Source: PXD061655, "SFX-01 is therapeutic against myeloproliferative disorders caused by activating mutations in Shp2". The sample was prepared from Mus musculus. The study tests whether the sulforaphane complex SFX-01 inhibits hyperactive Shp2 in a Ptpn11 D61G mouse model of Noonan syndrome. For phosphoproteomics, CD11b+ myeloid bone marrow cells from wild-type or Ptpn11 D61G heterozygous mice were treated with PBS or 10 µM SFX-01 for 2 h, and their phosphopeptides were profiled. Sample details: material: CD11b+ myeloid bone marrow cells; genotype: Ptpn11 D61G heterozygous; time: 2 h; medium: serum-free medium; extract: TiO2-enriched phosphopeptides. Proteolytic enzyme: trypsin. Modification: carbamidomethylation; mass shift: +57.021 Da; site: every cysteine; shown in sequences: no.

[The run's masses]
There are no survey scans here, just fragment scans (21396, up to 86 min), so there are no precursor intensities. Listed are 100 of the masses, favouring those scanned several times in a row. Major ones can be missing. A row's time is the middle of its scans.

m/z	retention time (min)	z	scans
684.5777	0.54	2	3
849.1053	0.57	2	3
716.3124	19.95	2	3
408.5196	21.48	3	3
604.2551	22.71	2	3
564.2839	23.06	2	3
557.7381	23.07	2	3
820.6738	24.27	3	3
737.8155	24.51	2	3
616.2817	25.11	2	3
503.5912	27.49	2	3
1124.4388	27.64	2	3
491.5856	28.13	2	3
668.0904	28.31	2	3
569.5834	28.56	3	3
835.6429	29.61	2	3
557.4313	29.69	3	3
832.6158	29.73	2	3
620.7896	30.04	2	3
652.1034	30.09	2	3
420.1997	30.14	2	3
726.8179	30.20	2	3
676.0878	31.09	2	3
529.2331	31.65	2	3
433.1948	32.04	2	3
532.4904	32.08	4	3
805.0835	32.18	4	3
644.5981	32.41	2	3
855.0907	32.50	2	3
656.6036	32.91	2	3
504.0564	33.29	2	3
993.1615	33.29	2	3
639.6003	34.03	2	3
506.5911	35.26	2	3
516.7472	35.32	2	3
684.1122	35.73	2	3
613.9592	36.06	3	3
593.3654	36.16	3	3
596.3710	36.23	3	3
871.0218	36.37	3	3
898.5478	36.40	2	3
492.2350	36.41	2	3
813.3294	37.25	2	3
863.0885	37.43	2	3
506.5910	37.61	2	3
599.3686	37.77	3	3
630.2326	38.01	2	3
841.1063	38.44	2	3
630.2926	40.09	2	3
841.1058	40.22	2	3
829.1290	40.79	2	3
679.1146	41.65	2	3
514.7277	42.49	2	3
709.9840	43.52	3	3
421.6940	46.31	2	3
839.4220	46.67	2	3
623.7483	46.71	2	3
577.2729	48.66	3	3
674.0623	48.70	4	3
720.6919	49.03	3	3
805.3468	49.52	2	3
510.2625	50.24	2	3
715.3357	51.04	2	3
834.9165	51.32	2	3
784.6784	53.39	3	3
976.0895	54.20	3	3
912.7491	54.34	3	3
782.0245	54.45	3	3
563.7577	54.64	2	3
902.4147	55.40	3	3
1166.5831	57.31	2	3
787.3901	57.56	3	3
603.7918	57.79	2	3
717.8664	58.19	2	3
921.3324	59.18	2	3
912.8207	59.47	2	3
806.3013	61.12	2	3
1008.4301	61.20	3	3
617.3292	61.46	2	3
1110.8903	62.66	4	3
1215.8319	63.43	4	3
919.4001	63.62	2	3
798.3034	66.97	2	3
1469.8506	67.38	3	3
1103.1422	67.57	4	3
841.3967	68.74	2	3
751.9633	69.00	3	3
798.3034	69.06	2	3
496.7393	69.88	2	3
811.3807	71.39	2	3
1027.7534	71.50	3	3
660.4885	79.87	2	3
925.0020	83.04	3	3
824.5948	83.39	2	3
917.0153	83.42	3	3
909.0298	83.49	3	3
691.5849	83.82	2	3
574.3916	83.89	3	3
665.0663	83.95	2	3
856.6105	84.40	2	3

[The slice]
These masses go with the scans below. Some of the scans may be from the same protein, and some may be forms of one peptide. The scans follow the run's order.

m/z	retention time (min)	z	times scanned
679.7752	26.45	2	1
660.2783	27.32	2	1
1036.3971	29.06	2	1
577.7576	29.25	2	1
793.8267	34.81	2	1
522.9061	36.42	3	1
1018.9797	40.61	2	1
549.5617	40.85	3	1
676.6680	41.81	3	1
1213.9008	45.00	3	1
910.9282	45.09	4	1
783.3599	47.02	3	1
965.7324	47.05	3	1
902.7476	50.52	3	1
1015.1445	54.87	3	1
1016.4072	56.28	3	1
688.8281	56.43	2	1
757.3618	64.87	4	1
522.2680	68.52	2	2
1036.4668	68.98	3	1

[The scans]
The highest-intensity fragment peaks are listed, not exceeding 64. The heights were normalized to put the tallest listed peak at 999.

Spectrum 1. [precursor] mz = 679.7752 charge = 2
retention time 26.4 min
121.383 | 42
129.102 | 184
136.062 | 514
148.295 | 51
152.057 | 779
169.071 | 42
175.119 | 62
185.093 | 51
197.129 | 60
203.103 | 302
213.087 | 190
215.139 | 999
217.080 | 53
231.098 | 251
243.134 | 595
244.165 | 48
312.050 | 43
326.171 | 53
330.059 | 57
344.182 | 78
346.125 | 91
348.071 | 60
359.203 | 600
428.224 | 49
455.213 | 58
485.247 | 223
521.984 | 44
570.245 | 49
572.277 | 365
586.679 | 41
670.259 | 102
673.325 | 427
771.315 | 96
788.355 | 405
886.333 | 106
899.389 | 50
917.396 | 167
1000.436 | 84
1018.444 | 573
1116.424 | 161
Best candidate: LETEDTSGS(ph)PSR (confidence 98%)
From: Lamin-B2 (Lmnb2, P21619)
Peak identities:
mz,ion
215.139,a2
359.203,y3
243.134,b2
1018.444,y10-H3PO4
673.325,y7-H3PO4
788.355,y8-H3PO4
572.277,y6-H3PO4
203.103,internal ET-CO
231.098,internal ET
485.247,y5-H3PO4
213.087,internal ET-H2O
917.396,y9-H3PO4
1116.424,y10
886.333,y8
670.259,y6
771.315,y7
346.125,internal TED
344.182,b3
175.119,y1
455.213,b4-H2O
217.080,internal DT
326.171,b3-H2O
185.093,internal PS
428.224,y4-H3PO4
570.245,b5-H2O

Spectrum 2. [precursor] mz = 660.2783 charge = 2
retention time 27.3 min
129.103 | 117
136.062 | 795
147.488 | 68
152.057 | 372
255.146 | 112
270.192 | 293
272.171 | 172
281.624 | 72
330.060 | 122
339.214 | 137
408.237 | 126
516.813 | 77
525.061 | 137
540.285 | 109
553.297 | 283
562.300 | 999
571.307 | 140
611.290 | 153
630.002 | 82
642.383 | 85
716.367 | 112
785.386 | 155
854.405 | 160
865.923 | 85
Best candidate: RLS(ph)STGGQT(ph)PR (confidence 50%) or RLS(ph)S(ph)TGGQTPR (confidence 35%)
The site of the modification is ambiguous.
From: Protein IWS1 homolog (Iws1, Q8C1D8)
Peak identities under the best match:
mz,ion
270.192,b2
272.171,y2
785.386,y8-H3PO4
611.290,precursor-H3PO4 2+
339.214,b3-H3PO4
255.146,y2-NH3
540.285,y5-H3PO4

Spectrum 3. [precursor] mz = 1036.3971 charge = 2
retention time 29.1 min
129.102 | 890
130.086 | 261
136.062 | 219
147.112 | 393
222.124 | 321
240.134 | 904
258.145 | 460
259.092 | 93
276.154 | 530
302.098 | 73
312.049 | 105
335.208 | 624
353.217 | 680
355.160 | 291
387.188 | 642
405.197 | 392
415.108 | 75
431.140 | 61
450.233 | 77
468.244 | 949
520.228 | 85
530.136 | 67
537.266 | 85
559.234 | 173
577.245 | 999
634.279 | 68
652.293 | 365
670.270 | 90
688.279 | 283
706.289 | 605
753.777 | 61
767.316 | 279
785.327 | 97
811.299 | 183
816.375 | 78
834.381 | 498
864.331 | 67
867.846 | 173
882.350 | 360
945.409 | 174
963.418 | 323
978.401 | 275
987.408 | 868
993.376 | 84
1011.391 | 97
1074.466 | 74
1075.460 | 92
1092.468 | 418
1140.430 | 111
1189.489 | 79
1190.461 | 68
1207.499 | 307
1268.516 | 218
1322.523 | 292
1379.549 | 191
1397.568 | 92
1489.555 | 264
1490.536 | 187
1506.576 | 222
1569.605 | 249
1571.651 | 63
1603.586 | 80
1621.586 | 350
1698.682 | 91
Best candidate: (pyro)-QKIDS(ph)DDDEEKEGDEEK (confidence 99%)
From: Protein IWS1 homolog (Iws1, Q8C1D8)
Peak identities:
mz,ion
577.245,y5
468.244,b4
240.134,b2
129.102,y1-H2O
987.408,precursor-H3PO4 2+
353.217,b3
387.188,y3-H2O
335.208,b3-H2O
706.289,y6
276.154,y2
834.381,y7
258.145,y2-H2O
1092.468,y9
147.112,y1
405.197,y3
652.293,b6-H3PO4
882.350,b8-H3PO4
1621.586,y14-H3PO4
963.418,y8
222.124,b2-H2O
1207.499,y10
1322.523,y11
688.279,y6-H2O
767.316,b7-H3PO4
130.086,y1-NH3
1569.605,b14-H3PO4
1506.576,y13-H3PO4
1268.516,b11-H3PO4
811.299,y14-H3PO4 2+
945.409,y8-H2O
559.234,y5-H2O
867.846,y15-H3PO4 2+
1140.430,b10-H3PO4
1011.391,b9-H3PO4
259.092,internal EE
1397.568,b12-H3PO4
1075.460,y9-H2O iso1
520.228,y4
537.266,b5-H3PO4
1189.489,y10-H2O
816.375,y7-H2O
450.233,b4-H2O
1074.466,y9-H2O
302.098,internal EGD
1190.461,y10-NH3
431.140,internal EGDE

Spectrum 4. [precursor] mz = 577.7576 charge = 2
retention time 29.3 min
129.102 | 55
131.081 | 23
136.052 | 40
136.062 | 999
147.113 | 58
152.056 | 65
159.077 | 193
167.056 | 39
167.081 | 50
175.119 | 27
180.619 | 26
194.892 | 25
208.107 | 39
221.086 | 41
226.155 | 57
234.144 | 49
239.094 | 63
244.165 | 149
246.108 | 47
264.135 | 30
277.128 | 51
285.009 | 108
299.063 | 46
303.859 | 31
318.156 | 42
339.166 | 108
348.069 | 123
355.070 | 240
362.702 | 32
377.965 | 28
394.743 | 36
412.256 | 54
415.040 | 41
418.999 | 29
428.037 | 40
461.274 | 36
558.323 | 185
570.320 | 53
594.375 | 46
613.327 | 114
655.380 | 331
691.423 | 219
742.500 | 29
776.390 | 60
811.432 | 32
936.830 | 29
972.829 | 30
Best candidate: TGSSS(ph)PPGGLSK (confidence 95%)
From: Paxillin (Pxn, Q8VI36)
Peak identities:
mz,ion
655.380,y7
159.077,b2
558.323,y6
147.113,y1
129.102,y1-H2O
234.144,y2
246.108,b3
461.274,y5
811.432,y9-H3PO4
362.702,y8-H3PO4 2+
131.081,a2

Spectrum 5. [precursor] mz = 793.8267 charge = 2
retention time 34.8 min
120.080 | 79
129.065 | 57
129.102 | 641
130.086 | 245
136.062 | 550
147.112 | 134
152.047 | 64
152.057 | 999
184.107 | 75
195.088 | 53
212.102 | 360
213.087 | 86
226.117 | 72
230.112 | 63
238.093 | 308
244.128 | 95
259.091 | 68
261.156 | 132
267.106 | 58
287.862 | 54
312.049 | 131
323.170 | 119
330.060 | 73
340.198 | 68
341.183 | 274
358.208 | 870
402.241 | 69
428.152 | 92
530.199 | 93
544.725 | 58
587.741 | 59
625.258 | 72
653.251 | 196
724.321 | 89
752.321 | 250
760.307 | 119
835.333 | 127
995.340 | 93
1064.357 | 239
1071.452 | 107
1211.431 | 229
Best candidate: AGEEEHVY(ph)SFPNK (confidence 95%)
From: Paxillin (Pxn, Q8VI36)
Peak identities:
mz,ion
358.208,y3
129.102,y1-H2O
212.102,internal PN
341.183,y3-NH3
752.321,b7
130.086,y1-NH3
1064.357,b9-H2O
1211.431,b10-H2O
653.251,b6
147.112,y1
261.156,y2
835.333,y6
1071.452,y8
244.128,y2-NH3
995.340,b8
724.321,a7
120.080,imm. F
184.107,internal PN-CO
625.258,a6
259.091,internal EE
340.198,y3-H2O
230.112,a3
267.106,internal EH
129.065,b2

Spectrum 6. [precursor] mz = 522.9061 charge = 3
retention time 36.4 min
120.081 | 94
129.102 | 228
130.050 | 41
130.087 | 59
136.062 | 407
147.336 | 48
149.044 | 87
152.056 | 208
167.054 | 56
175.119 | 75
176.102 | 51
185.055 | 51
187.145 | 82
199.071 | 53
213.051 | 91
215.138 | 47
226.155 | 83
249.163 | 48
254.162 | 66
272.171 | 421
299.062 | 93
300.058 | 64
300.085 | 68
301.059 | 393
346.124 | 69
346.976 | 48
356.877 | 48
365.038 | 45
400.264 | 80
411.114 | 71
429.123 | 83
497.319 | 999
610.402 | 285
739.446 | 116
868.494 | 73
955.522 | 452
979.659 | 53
Best candidate: IS(ph)DSESEELPKPR (confidence 80%) or ISDS(ph)ESEELPKPR (confidence 20%)
The site of the modification is ambiguous.
From: Protein IWS1 homolog (Iws1, Q8C1D8)
Peak identities under the best match:
mz,ion
497.319,y4
955.522,y8
272.171,y2
610.402,y5
739.446,y6
226.155,internal PK
400.264,y3
175.119,y1
868.494,y7
346.124,internal ESE
254.162,y2-H2O
249.163,y4 2+

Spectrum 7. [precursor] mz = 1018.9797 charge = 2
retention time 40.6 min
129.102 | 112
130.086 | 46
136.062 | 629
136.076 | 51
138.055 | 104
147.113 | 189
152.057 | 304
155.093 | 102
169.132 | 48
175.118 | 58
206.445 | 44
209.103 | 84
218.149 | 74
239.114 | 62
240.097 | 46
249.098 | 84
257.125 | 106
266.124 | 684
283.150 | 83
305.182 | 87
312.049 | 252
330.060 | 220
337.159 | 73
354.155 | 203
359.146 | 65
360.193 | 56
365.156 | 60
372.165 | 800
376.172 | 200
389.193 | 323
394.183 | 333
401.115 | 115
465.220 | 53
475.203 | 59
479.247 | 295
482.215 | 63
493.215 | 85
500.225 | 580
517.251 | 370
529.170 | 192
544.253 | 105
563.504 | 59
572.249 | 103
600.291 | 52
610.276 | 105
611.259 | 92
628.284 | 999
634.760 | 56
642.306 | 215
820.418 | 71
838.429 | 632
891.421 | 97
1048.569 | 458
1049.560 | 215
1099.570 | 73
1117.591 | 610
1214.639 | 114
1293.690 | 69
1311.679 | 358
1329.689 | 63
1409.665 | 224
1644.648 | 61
Best candidate: YAHQQPPS(ph)PLPVYSSSAK (confidence 99%)
From: Paxillin (Pxn, Q8VI36)
Peak identities:
mz,ion
628.284,b5
372.165,b3
266.124,internal HQ
838.429,y8
1117.591,y11-H3PO4
500.225,b4
1048.569,y10
1311.679,y13-H3PO4
394.183,internal HQQ
479.247,y5
1409.665,y13
642.306,y6
354.155,b3-H2O
147.113,y1
1214.639,y12-H3PO4
129.102,y1-H2O
257.125,internal QQ
610.276,b5-H2O
572.249,internal PPS(ph)PL
891.421,b8-H3PO4
611.259,b5-NH3
305.182,y3
209.103,internal AH
218.149,y2
337.159,internal AHQ
820.418,y8-H2O
482.215,b4-H2O
360.193,internal PVY
465.220,internal AHQQ
600.291,a5
136.076,imm. Y
130.086,y1-NH3

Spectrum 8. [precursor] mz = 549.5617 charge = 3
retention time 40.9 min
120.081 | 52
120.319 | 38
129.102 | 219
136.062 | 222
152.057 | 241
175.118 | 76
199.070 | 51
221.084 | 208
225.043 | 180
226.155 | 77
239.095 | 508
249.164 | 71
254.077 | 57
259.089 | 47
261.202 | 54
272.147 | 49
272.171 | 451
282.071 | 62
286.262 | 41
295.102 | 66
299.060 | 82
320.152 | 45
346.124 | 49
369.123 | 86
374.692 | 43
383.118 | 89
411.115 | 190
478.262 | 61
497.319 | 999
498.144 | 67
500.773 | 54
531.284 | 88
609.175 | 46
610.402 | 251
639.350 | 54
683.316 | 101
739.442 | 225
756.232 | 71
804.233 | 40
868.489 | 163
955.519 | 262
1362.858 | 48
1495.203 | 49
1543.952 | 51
Best candidate: IS(ph)DS(ph)ESEELPKPR (confidence 99%)
From: Protein IWS1 homolog (Iws1, Q8C1D8)
Peak identities:
mz,ion
497.319,y4
272.171,y2
955.519,y8
610.402,y5
739.442,y6
868.489,y7
226.155,internal PK
175.118,y1
249.164,y4 2+
478.262,y8 2+
346.124,internal ESE

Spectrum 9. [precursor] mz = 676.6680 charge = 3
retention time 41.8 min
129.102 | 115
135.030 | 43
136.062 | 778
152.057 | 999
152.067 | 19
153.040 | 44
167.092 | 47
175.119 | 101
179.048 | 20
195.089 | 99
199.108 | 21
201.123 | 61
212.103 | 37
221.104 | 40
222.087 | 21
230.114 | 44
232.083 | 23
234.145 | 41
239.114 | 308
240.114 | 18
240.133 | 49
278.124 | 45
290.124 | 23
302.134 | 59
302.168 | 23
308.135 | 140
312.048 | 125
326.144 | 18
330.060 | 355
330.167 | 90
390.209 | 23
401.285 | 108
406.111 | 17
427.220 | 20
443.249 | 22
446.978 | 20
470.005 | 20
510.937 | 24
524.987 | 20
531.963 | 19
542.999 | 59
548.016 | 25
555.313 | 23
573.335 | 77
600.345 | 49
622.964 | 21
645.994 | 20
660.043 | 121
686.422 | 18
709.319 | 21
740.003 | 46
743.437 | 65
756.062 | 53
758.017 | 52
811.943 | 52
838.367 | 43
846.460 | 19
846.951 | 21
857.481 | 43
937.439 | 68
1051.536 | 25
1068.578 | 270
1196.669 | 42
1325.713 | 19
Best candidate: THS(ph)PTVEKPNNGLGDIIR (confidence 99%)
From: Zinc finger FYVE domain-containing protein 16 (Zfyve16, Q80U44)
Peak identities:
mz,ion
239.114,b2
1068.578,y10
308.135,b3-H3PO4
401.285,y3
175.119,y1
330.167,internal TVE
573.335,y5
743.437,y7
811.943,y15 2+
857.481,y8
1196.669,y11
221.104,b2-H2O
555.313,internal PTVEK
427.220,internal PTVE
1325.713,y12
846.460,y16-H3PO4 2+
686.422,y6
326.144,internal PNN
406.111,b3

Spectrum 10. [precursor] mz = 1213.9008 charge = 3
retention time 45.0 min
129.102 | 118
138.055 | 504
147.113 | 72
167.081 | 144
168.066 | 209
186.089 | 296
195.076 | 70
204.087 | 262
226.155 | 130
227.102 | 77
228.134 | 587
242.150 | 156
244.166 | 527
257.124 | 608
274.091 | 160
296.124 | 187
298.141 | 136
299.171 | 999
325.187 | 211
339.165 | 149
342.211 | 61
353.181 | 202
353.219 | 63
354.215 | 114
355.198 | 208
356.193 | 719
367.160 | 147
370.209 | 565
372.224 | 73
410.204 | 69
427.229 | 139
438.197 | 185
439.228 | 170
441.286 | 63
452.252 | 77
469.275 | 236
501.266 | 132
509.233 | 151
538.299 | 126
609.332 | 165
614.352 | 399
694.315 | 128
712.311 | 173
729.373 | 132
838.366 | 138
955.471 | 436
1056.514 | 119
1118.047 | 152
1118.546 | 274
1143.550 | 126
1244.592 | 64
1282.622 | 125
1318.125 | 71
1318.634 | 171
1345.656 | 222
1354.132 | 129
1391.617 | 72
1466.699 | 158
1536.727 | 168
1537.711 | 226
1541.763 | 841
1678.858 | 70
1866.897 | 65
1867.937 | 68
Best candidate: INAAVAS(ph)PEAASNQPEAASTHPVTTSTPEDLEQPK with an M+1 precursor (confidence 99%)
From: Protein PML (Pml, Q60953)
Peak identities:
mz,ion
299.171,b3
1541.763,y14
356.193,y6-H2O 2+
257.124,internal NAA
228.134,b2
370.209,b4
244.166,y2
955.471,y8
614.352,y5
186.089,internal NA
1118.546,y21 2+ iso1
469.275,b5
1345.656,y12
355.198,y3-NH3
353.181,b4-NH3
712.311,internal PEDLEQ
1318.634,y25 2+ iso1
1536.727,y30-H3PO4 2+
609.332,b7-H3PO4
1466.699,y28 2+
242.150,internal AAV
1118.047,y21 2+
298.141,internal PEA
729.373,y6
501.266,y4
226.155,y2-H2O
1143.550,y10
1282.622,y24 2+
1056.514,y9
129.102,y1-H2O
354.215,y3-H2O
452.252,b5-NH3
227.102,internal PE
372.224,y3
147.113,y1
1318.125,y25 2+
1678.858,y15
1866.897,y17
1244.592,y11
342.211,a4

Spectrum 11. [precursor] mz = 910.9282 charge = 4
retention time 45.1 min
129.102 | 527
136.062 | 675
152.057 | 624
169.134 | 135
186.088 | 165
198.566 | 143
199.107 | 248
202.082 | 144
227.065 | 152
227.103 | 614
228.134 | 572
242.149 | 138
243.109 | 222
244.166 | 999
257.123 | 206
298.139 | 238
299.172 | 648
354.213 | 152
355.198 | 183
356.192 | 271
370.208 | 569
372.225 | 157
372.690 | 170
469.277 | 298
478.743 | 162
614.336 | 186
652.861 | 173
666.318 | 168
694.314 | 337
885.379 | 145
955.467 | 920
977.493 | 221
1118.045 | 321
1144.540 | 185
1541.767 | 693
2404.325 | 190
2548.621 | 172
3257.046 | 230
Best candidate: INAAVAS(ph)PEAASNQPEAASTHPVTTSTPEDLEQPK with an M+2 precursor (confidence 80%) or INAAVASPEAAS(ph)NQPEAASTHPVTTSTPEDLEQPK with an M+2 precursor (confidence 10%)
The site of the modification is ambiguous.
From: Protein PML (Pml, Q60953)
Peak identities under the best match:
mz,ion
244.166,y2
955.467,y8
1541.767,y14
299.172,b3
227.103,internal PE
228.134,b2
370.208,b4
129.102,y1-H2O
1118.045,y21 2+
469.277,b5
356.192,y6-H2O 2+
199.107,internal TP
298.139,internal PEA
243.109,internal NQ
257.123,internal NAA
355.198,y3-NH3
186.088,internal NA
372.225,y3
354.213,y3-H2O
202.082,internal SN
242.149,internal AAV

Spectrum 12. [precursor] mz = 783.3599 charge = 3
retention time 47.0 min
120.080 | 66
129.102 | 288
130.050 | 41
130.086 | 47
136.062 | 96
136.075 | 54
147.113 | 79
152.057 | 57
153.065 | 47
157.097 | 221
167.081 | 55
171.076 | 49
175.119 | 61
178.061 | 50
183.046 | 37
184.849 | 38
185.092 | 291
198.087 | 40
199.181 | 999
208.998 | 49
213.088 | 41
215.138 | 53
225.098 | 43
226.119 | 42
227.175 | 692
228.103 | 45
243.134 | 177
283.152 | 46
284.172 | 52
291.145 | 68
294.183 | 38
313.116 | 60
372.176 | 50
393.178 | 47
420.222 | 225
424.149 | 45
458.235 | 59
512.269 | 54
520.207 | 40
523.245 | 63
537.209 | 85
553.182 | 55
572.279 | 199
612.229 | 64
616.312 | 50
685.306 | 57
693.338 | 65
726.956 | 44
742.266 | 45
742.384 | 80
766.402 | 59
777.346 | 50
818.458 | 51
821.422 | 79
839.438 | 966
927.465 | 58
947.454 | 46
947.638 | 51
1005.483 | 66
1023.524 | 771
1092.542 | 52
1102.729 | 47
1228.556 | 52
Best candidate: LLLEEDSQS(ph)TEPSPGLNSSHK (confidence 45%) or LLLEEDS(ph)QSTEPSPGLNSSHK (confidence 25%) or LLLEEDSQST(ph)EPSPGLNSSHK (confidence 15%)
The site of the modification is ambiguous.
From: Telomeric repeat-binding factor 2 (Terf2, O35144)
Peak identities under the best match:
mz,ion
199.181,a2
839.438,y8
1023.524,y10
227.175,b2
185.092,internal PS
129.102,y1-H2O
420.222,y8 2+
157.097,internal PS-CO
572.279,y5
243.134,internal LE
742.384,y7
147.113,y1
821.422,y8-H2O
458.235,y4
167.081,internal PS-H2O
512.269,y10 2+
215.138,internal LE-CO
284.172,y2
372.176,internal LEE
130.086,y1-NH3
225.098,internal SH

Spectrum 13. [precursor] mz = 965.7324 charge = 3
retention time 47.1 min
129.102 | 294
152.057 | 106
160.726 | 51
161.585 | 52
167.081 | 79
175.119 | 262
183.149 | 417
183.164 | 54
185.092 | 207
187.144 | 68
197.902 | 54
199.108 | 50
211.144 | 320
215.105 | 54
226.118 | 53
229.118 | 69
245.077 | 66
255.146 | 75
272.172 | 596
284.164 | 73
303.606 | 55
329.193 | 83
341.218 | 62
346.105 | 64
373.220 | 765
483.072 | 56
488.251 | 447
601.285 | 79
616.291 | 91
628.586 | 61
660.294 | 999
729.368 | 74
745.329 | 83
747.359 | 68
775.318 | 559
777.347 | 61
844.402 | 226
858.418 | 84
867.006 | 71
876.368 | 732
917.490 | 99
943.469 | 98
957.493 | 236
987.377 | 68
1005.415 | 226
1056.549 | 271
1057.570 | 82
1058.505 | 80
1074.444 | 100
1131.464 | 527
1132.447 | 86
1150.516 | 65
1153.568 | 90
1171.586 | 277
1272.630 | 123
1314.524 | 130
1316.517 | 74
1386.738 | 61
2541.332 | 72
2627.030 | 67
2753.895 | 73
Best candidate: LPSSTDKEVVDTLS(ph)NGS(ph)ETDGDDTPR (confidence 98%)
From: Trafficking protein particle complex subunit 12 (Trappc12, Q8K2L8)
Peak identities:
mz,ion
660.294,y6
373.220,y3
876.368,y8
272.172,y2
775.318,y7
1131.464,y11-H3PO4
488.251,y4
183.149,a2
211.144,b2
1171.586,b11
1056.549,b10
175.119,y1
957.493,b9
1005.415,y9
185.092,internal PS
1272.630,b12
1074.444,y10-H3PO4
616.291,internal PSSTDK
1153.568,b11-H2O
858.418,b8
601.285,b6
167.081,internal PS-H2O
255.146,y2-NH3
729.368,b7
229.118,internal EV
215.105,internal VD
199.108,internal TP

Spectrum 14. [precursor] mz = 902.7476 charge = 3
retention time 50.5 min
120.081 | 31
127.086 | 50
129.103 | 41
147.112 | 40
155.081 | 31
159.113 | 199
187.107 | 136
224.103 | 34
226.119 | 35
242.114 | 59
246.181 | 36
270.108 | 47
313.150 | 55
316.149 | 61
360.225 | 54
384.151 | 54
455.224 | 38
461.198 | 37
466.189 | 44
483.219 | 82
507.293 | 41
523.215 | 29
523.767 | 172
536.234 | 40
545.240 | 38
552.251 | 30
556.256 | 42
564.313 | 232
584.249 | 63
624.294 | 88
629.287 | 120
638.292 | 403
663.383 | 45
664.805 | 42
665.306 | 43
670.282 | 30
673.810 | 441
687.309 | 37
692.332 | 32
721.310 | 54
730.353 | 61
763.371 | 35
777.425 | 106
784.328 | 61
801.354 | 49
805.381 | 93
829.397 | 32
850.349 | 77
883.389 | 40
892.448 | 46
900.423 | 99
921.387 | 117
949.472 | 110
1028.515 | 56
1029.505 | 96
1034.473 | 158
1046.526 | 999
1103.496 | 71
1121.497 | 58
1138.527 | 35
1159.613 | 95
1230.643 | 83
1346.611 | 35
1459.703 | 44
Best candidate: no confident match

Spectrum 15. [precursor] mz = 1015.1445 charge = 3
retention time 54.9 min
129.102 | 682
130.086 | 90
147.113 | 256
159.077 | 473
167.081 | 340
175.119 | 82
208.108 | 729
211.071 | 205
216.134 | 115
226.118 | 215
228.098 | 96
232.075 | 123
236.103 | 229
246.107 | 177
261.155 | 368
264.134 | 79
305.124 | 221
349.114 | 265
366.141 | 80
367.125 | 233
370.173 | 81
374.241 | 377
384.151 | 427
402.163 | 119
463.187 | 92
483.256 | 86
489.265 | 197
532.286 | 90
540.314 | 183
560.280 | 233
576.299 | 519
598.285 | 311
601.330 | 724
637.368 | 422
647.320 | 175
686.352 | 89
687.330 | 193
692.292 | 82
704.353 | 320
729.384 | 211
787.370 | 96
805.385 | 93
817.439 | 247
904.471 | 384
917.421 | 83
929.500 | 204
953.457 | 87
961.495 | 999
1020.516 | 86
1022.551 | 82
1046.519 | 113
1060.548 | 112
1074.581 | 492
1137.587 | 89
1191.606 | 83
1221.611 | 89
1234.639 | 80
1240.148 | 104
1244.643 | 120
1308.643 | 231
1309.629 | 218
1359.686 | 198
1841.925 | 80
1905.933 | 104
Best candidate: TGSSS(ph)PPGGLSKPGSQLDSM(ox)LGSLQSDLNK with an M+2 precursor (confidence 70%) or TGSSSPPGGLS(ph)KPGSQLDSM(ox)LGSLQSDLNK with an M+2 precursor (confidence 15%) or TGSS(ph)SPPGGLSKPGSQLDSM(ox)LGSLQSDLNK with an M+2 precursor (confidence 5%)
The site of the modification is ambiguous.
From: Paxillin (Pxn, Q8VI36)
Peak identities under the best match:
mz,ion
961.495,y9
129.102,y1-H2O
576.299,y5
1074.581,y10
159.077,b2
904.471,y8
374.241,y3
261.155,y2
704.353,y6
598.285,internal PGSQLD
147.113,y1
817.439,y7
1308.643,y12
489.265,y4
687.330,y6-NH3
540.314,internal PGGLSK
246.107,b3
1244.643,y12-CH4SO
402.163,b5-H3PO4
216.134,internal SK
1905.933,y18
228.098,b3-H2O
463.187,internal LDSM(ox)
130.086,y1-NH3
1221.611,y11
686.352,y6-H2O
953.457,y18 2+
483.256,internal PGSQL
370.173,internal PGSQ
1841.925,y18-CH4SO

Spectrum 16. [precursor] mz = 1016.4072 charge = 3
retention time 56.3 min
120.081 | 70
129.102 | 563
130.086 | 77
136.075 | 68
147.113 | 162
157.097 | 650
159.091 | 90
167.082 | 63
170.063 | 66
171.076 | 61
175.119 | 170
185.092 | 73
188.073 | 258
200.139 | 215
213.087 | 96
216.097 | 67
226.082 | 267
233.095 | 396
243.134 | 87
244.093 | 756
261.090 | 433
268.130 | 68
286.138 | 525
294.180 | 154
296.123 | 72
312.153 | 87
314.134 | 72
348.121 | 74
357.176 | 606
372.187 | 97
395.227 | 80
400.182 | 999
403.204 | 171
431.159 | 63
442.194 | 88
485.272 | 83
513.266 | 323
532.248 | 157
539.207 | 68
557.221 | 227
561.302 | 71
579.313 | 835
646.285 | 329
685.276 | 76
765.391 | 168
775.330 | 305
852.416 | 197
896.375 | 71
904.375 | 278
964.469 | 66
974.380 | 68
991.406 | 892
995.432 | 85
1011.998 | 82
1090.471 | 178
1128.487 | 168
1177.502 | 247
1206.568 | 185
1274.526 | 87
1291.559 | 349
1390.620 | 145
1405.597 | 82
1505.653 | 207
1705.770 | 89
Best candidate: MESTEENEDRLATS(ph)S(ph)PEQSWPSTFK with an M+1 precursor (confidence 60%) or MESTEENEDRLAT(ph)SS(ph)PEQSWPSTFK with an M+1 precursor (confidence 15%) or MESTEENEDRLAT(ph)S(ph)SPEQSWPSTFK with an M+1 precursor (confidence 5%)
The site of the modification is ambiguous.
From: Protein PML (Pml, Q60953), if the peptide is right
Peak identities under the best match:
mz,ion
579.313,y5
129.102,y1-H2O
286.138,internal PST
261.090,b2
233.095,a2
904.375,y15-H2O 2+
852.416,y7
1206.568,y10
765.391,y6
147.113,y1
294.180,y2
159.091,imm. W
442.194,internal PEQS
1405.597,b12
395.227,y3
130.086,y1-NH3
348.121,b3
561.302,y5-H2O
120.081,imm. F
268.130,internal PST-H2O
431.159,b4-H2O

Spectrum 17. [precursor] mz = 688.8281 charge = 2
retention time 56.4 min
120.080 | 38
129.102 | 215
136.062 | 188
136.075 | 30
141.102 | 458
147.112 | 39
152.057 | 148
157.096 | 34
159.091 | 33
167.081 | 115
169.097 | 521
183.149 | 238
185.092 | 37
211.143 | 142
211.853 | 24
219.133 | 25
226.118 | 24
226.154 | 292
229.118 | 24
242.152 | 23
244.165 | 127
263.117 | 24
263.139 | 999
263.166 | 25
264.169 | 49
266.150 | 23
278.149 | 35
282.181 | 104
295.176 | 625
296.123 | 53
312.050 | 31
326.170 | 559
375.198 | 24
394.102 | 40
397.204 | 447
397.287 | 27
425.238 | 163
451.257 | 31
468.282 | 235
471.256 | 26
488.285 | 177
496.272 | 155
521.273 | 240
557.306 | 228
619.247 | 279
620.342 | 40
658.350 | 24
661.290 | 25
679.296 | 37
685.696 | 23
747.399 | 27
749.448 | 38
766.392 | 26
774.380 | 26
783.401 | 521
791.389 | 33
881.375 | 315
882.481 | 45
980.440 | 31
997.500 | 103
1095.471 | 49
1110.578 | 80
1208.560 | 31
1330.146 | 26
Best candidate: APLDVPES(ph)PKPF (confidence 99%)
From: Trafficking protein particle complex subunit 12 (Trappc12, Q8K2L8)
Peak identities:
mz,ion
263.139,y2
326.170,internal PLD
169.097,b2
783.401,y7-H3PO4
141.102,a2
397.204,b4
881.375,y7
226.154,internal PK
619.247,internal PES(ph)PK
183.149,internal PL-CO
468.282,a5
557.306,y5-H3PO4
488.285,y4
425.238,internal PLDV
496.272,b5
211.143,internal PL
282.181,b3
997.500,y9-H3PO4
1110.578,y10-H3PO4
264.169,b3-H2O
1095.471,y9
882.481,y8-H3PO4
394.102,internal PES(ph)
120.080,imm. F
791.389,b8-H3PO4
980.440,y8
1208.560,y10
471.256,y4-NH3
229.118,internal LD

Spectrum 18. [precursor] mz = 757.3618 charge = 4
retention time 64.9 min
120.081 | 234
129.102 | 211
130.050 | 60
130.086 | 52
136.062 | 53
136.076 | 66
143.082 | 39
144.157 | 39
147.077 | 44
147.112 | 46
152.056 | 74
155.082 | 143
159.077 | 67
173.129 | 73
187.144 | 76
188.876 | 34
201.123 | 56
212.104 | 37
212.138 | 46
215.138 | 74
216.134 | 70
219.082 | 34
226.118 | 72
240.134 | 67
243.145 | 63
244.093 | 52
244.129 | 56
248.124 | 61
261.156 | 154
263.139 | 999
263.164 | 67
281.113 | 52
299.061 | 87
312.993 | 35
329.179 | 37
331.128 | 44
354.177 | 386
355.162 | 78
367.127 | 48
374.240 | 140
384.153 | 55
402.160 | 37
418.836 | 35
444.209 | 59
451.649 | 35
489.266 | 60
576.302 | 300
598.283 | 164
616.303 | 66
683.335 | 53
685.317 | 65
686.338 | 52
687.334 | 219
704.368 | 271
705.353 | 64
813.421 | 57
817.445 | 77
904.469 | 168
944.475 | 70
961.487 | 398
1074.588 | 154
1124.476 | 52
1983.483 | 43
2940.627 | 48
Best candidate: TGSSS(ph)PPGGLSKPGSQLDSMLGSLQSDLNK with an M+1 precursor (confidence 45%) or TGSS(ph)SPPGGLSKPGSQLDSMLGSLQSDLNK with an M+1 precursor (confidence 15%) or TGS(ph)SSPPGGLSKPGSQLDSMLGSLQSDLNK with an M+1 precursor (confidence 10%) or TGSSSPPGGLS(ph)KPGSQLDSMLGSLQSDLNK with an M+1 precursor (confidence 10%)
The site of the modification is ambiguous.
From: Paxillin (Pxn, Q8VI36), if the peptide is right
Peak identities under the best match:
mz,ion
961.487,y9
576.302,y5
704.368,y6
687.334,y6-NH3
129.102,y1-H2O
904.469,y8
598.283,internal PGSQLD
261.156,y2
1074.588,y10
374.240,y3
817.445,y7
944.475,y9-NH3
159.077,b2
243.145,y2-H2O
489.266,y4
444.209,internal SQLD
244.129,y2-NH3
686.338,y6-H2O
130.086,y1-NH3
147.112,y1
331.128,internal QSD
212.104,internal PGG
402.160,b5-H3PO4

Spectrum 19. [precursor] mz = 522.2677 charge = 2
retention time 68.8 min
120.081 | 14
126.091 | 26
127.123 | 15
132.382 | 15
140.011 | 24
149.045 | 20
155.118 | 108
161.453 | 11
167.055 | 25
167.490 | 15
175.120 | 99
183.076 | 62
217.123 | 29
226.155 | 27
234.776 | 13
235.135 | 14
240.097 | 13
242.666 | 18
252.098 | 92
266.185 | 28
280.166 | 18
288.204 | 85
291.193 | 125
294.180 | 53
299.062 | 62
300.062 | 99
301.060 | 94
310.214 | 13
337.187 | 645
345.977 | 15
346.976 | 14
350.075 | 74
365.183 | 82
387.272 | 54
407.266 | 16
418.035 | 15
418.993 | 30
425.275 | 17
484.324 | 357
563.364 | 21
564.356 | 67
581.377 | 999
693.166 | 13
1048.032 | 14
Best candidate: (pyro)-QAS(ph)LPPVLR (confidence 99%)
From: Histone-lysine N-methyltransferase KMT5C (Kmt5c, Q6Q783)
Peak identities:
mz,ion
581.377,y5
484.324,y4
291.193,y5 2+
175.120,y1
252.098,b3-H3PO4
288.204,y2
365.183,b4-H3PO4
350.075,b3
564.356,y5-NH3
183.076,b2
387.272,y3
294.180,internal PPV
242.666,y4 2+
407.266,internal LPPV
310.214,internal PVL

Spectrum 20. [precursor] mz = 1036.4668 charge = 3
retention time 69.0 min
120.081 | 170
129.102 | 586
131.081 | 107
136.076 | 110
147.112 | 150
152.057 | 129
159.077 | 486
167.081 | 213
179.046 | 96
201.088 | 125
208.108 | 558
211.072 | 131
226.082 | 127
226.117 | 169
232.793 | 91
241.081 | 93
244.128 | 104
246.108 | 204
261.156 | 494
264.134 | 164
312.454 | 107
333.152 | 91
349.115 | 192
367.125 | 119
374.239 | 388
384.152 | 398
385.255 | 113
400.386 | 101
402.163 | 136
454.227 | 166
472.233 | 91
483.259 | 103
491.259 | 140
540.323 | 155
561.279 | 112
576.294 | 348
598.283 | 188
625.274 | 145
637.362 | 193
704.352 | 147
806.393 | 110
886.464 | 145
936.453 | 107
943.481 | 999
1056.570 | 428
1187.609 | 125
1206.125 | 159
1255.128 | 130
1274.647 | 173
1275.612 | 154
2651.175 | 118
Best candidate: TGSSS(ph)PPGGLSKPGSQLDSMLGS(ph)LQSDLNK with an M+2 precursor (confidence 75%) or TGSS(ph)SPPGGLSKPGSQLDSMLGS(ph)LQSDLNK with an M+2 precursor (confidence 15%)
The site of the modification is ambiguous.
From: Paxillin (Pxn, Q8VI36)
Peak identities under the best match:
mz,ion
943.481,y9-H3PO4
129.102,y1-H2O
261.156,y2
159.077,b2
1056.570,y10-H3PO4
374.239,y3
576.294,y5
246.108,b3
598.283,internal PGSQLD
1274.647,y12-H3PO4
1206.125,y24-H3PO4 2+
147.112,y1
704.352,y6
886.464,y8-H3PO4
402.163,b5-H3PO4
1187.609,y11-H3PO4
936.453,y18-H3PO4 2+
131.081,y2 2+
244.128,y2-NH3
483.259,internal PGSQL
472.233,y4-NH3

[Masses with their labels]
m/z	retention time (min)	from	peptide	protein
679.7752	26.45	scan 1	LETEDTSGS(ph)PSR	Lmnb2
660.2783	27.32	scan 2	RLS(ph)STGGQT(ph)PR (site uncertain)	Iws1
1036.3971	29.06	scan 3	(pyro)-QKIDS(ph)DDDEEKEGDEEK	Iws1
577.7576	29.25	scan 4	TGSSS(ph)PPGGLSK	Pxn
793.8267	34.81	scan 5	AGEEEHVY(ph)SFPNK	Pxn
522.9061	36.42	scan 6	IS(ph)DSESEELPKPR (site uncertain)	Iws1
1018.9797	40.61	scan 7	YAHQQPPS(ph)PLPVYSSSAK	Pxn
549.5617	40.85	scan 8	IS(ph)DS(ph)ESEELPKPR	Iws1
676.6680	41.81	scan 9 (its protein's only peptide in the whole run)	THS(ph)PTVEKPNNGLGDIIR	Zfyve16 (rests on one peptide)
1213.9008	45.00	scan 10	INAAVAS(ph)PEAASNQPEAASTHPVTTSTPEDLEQPK with an M+1 precursor	Pml
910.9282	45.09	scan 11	INAAVAS(ph)PEAASNQPEAASTHPVTTSTPEDLEQPK with an M+2 precursor (site uncertain)	Pml
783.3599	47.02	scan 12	LLLEEDSQS(ph)TEPSPGLNSSHK (site uncertain)	Terf2
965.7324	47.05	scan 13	LPSSTDKEVVDTLS(ph)NGS(ph)ETDGDDTPR	Trappc12
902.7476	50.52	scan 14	unknown	-
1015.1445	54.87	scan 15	TGSSS(ph)PPGGLSKPGSQLDSM(ox)LGSLQSDLNK with an M+2 precursor (site uncertain)	Pxn
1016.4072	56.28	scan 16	MESTEENEDRLATS(ph)S(ph)PEQSWPSTFK with an M+1 precursor (uncertain)	Pml, if the peptide is right
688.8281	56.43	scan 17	APLDVPES(ph)PKPF	Trappc12
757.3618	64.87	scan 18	TGSSS(ph)PPGGLSKPGSQLDSMLGSLQSDLNK with an M+1 precursor (only a guess)	Pxn, if the peptide is right
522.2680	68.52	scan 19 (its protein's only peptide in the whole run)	(pyro)-QAS(ph)LPPVLR	Kmt5c (rests on one peptide)
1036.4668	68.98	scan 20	TGSSS(ph)PPGGLSKPGSQLDSMLGS(ph)LQSDLNK with an M+2 precursor (site uncertain)	Pxn

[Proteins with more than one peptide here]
- Scans 2, 3, 6 and 8: 3 peptides of Protein IWS1 homolog (Iws1, Q8C1D8). These scans cover residues 182-194, 317-333 and 664-674 of its 766 residues.
- Scans 4, 5, 7, 15 and 20: 4 peptides of Paxillin (Pxn, Q8VI36). These scans cover residues 76-93, 111-123 and 318-347 of its 591 residues. Scan 18 may belong here too.
- Scans 13 and 17: 2 peptides of Trafficking protein particle complex subunit 12 (Trappc12, Q8K2L8). These scans cover residues 112-137 and 331-342 of its 797 residues.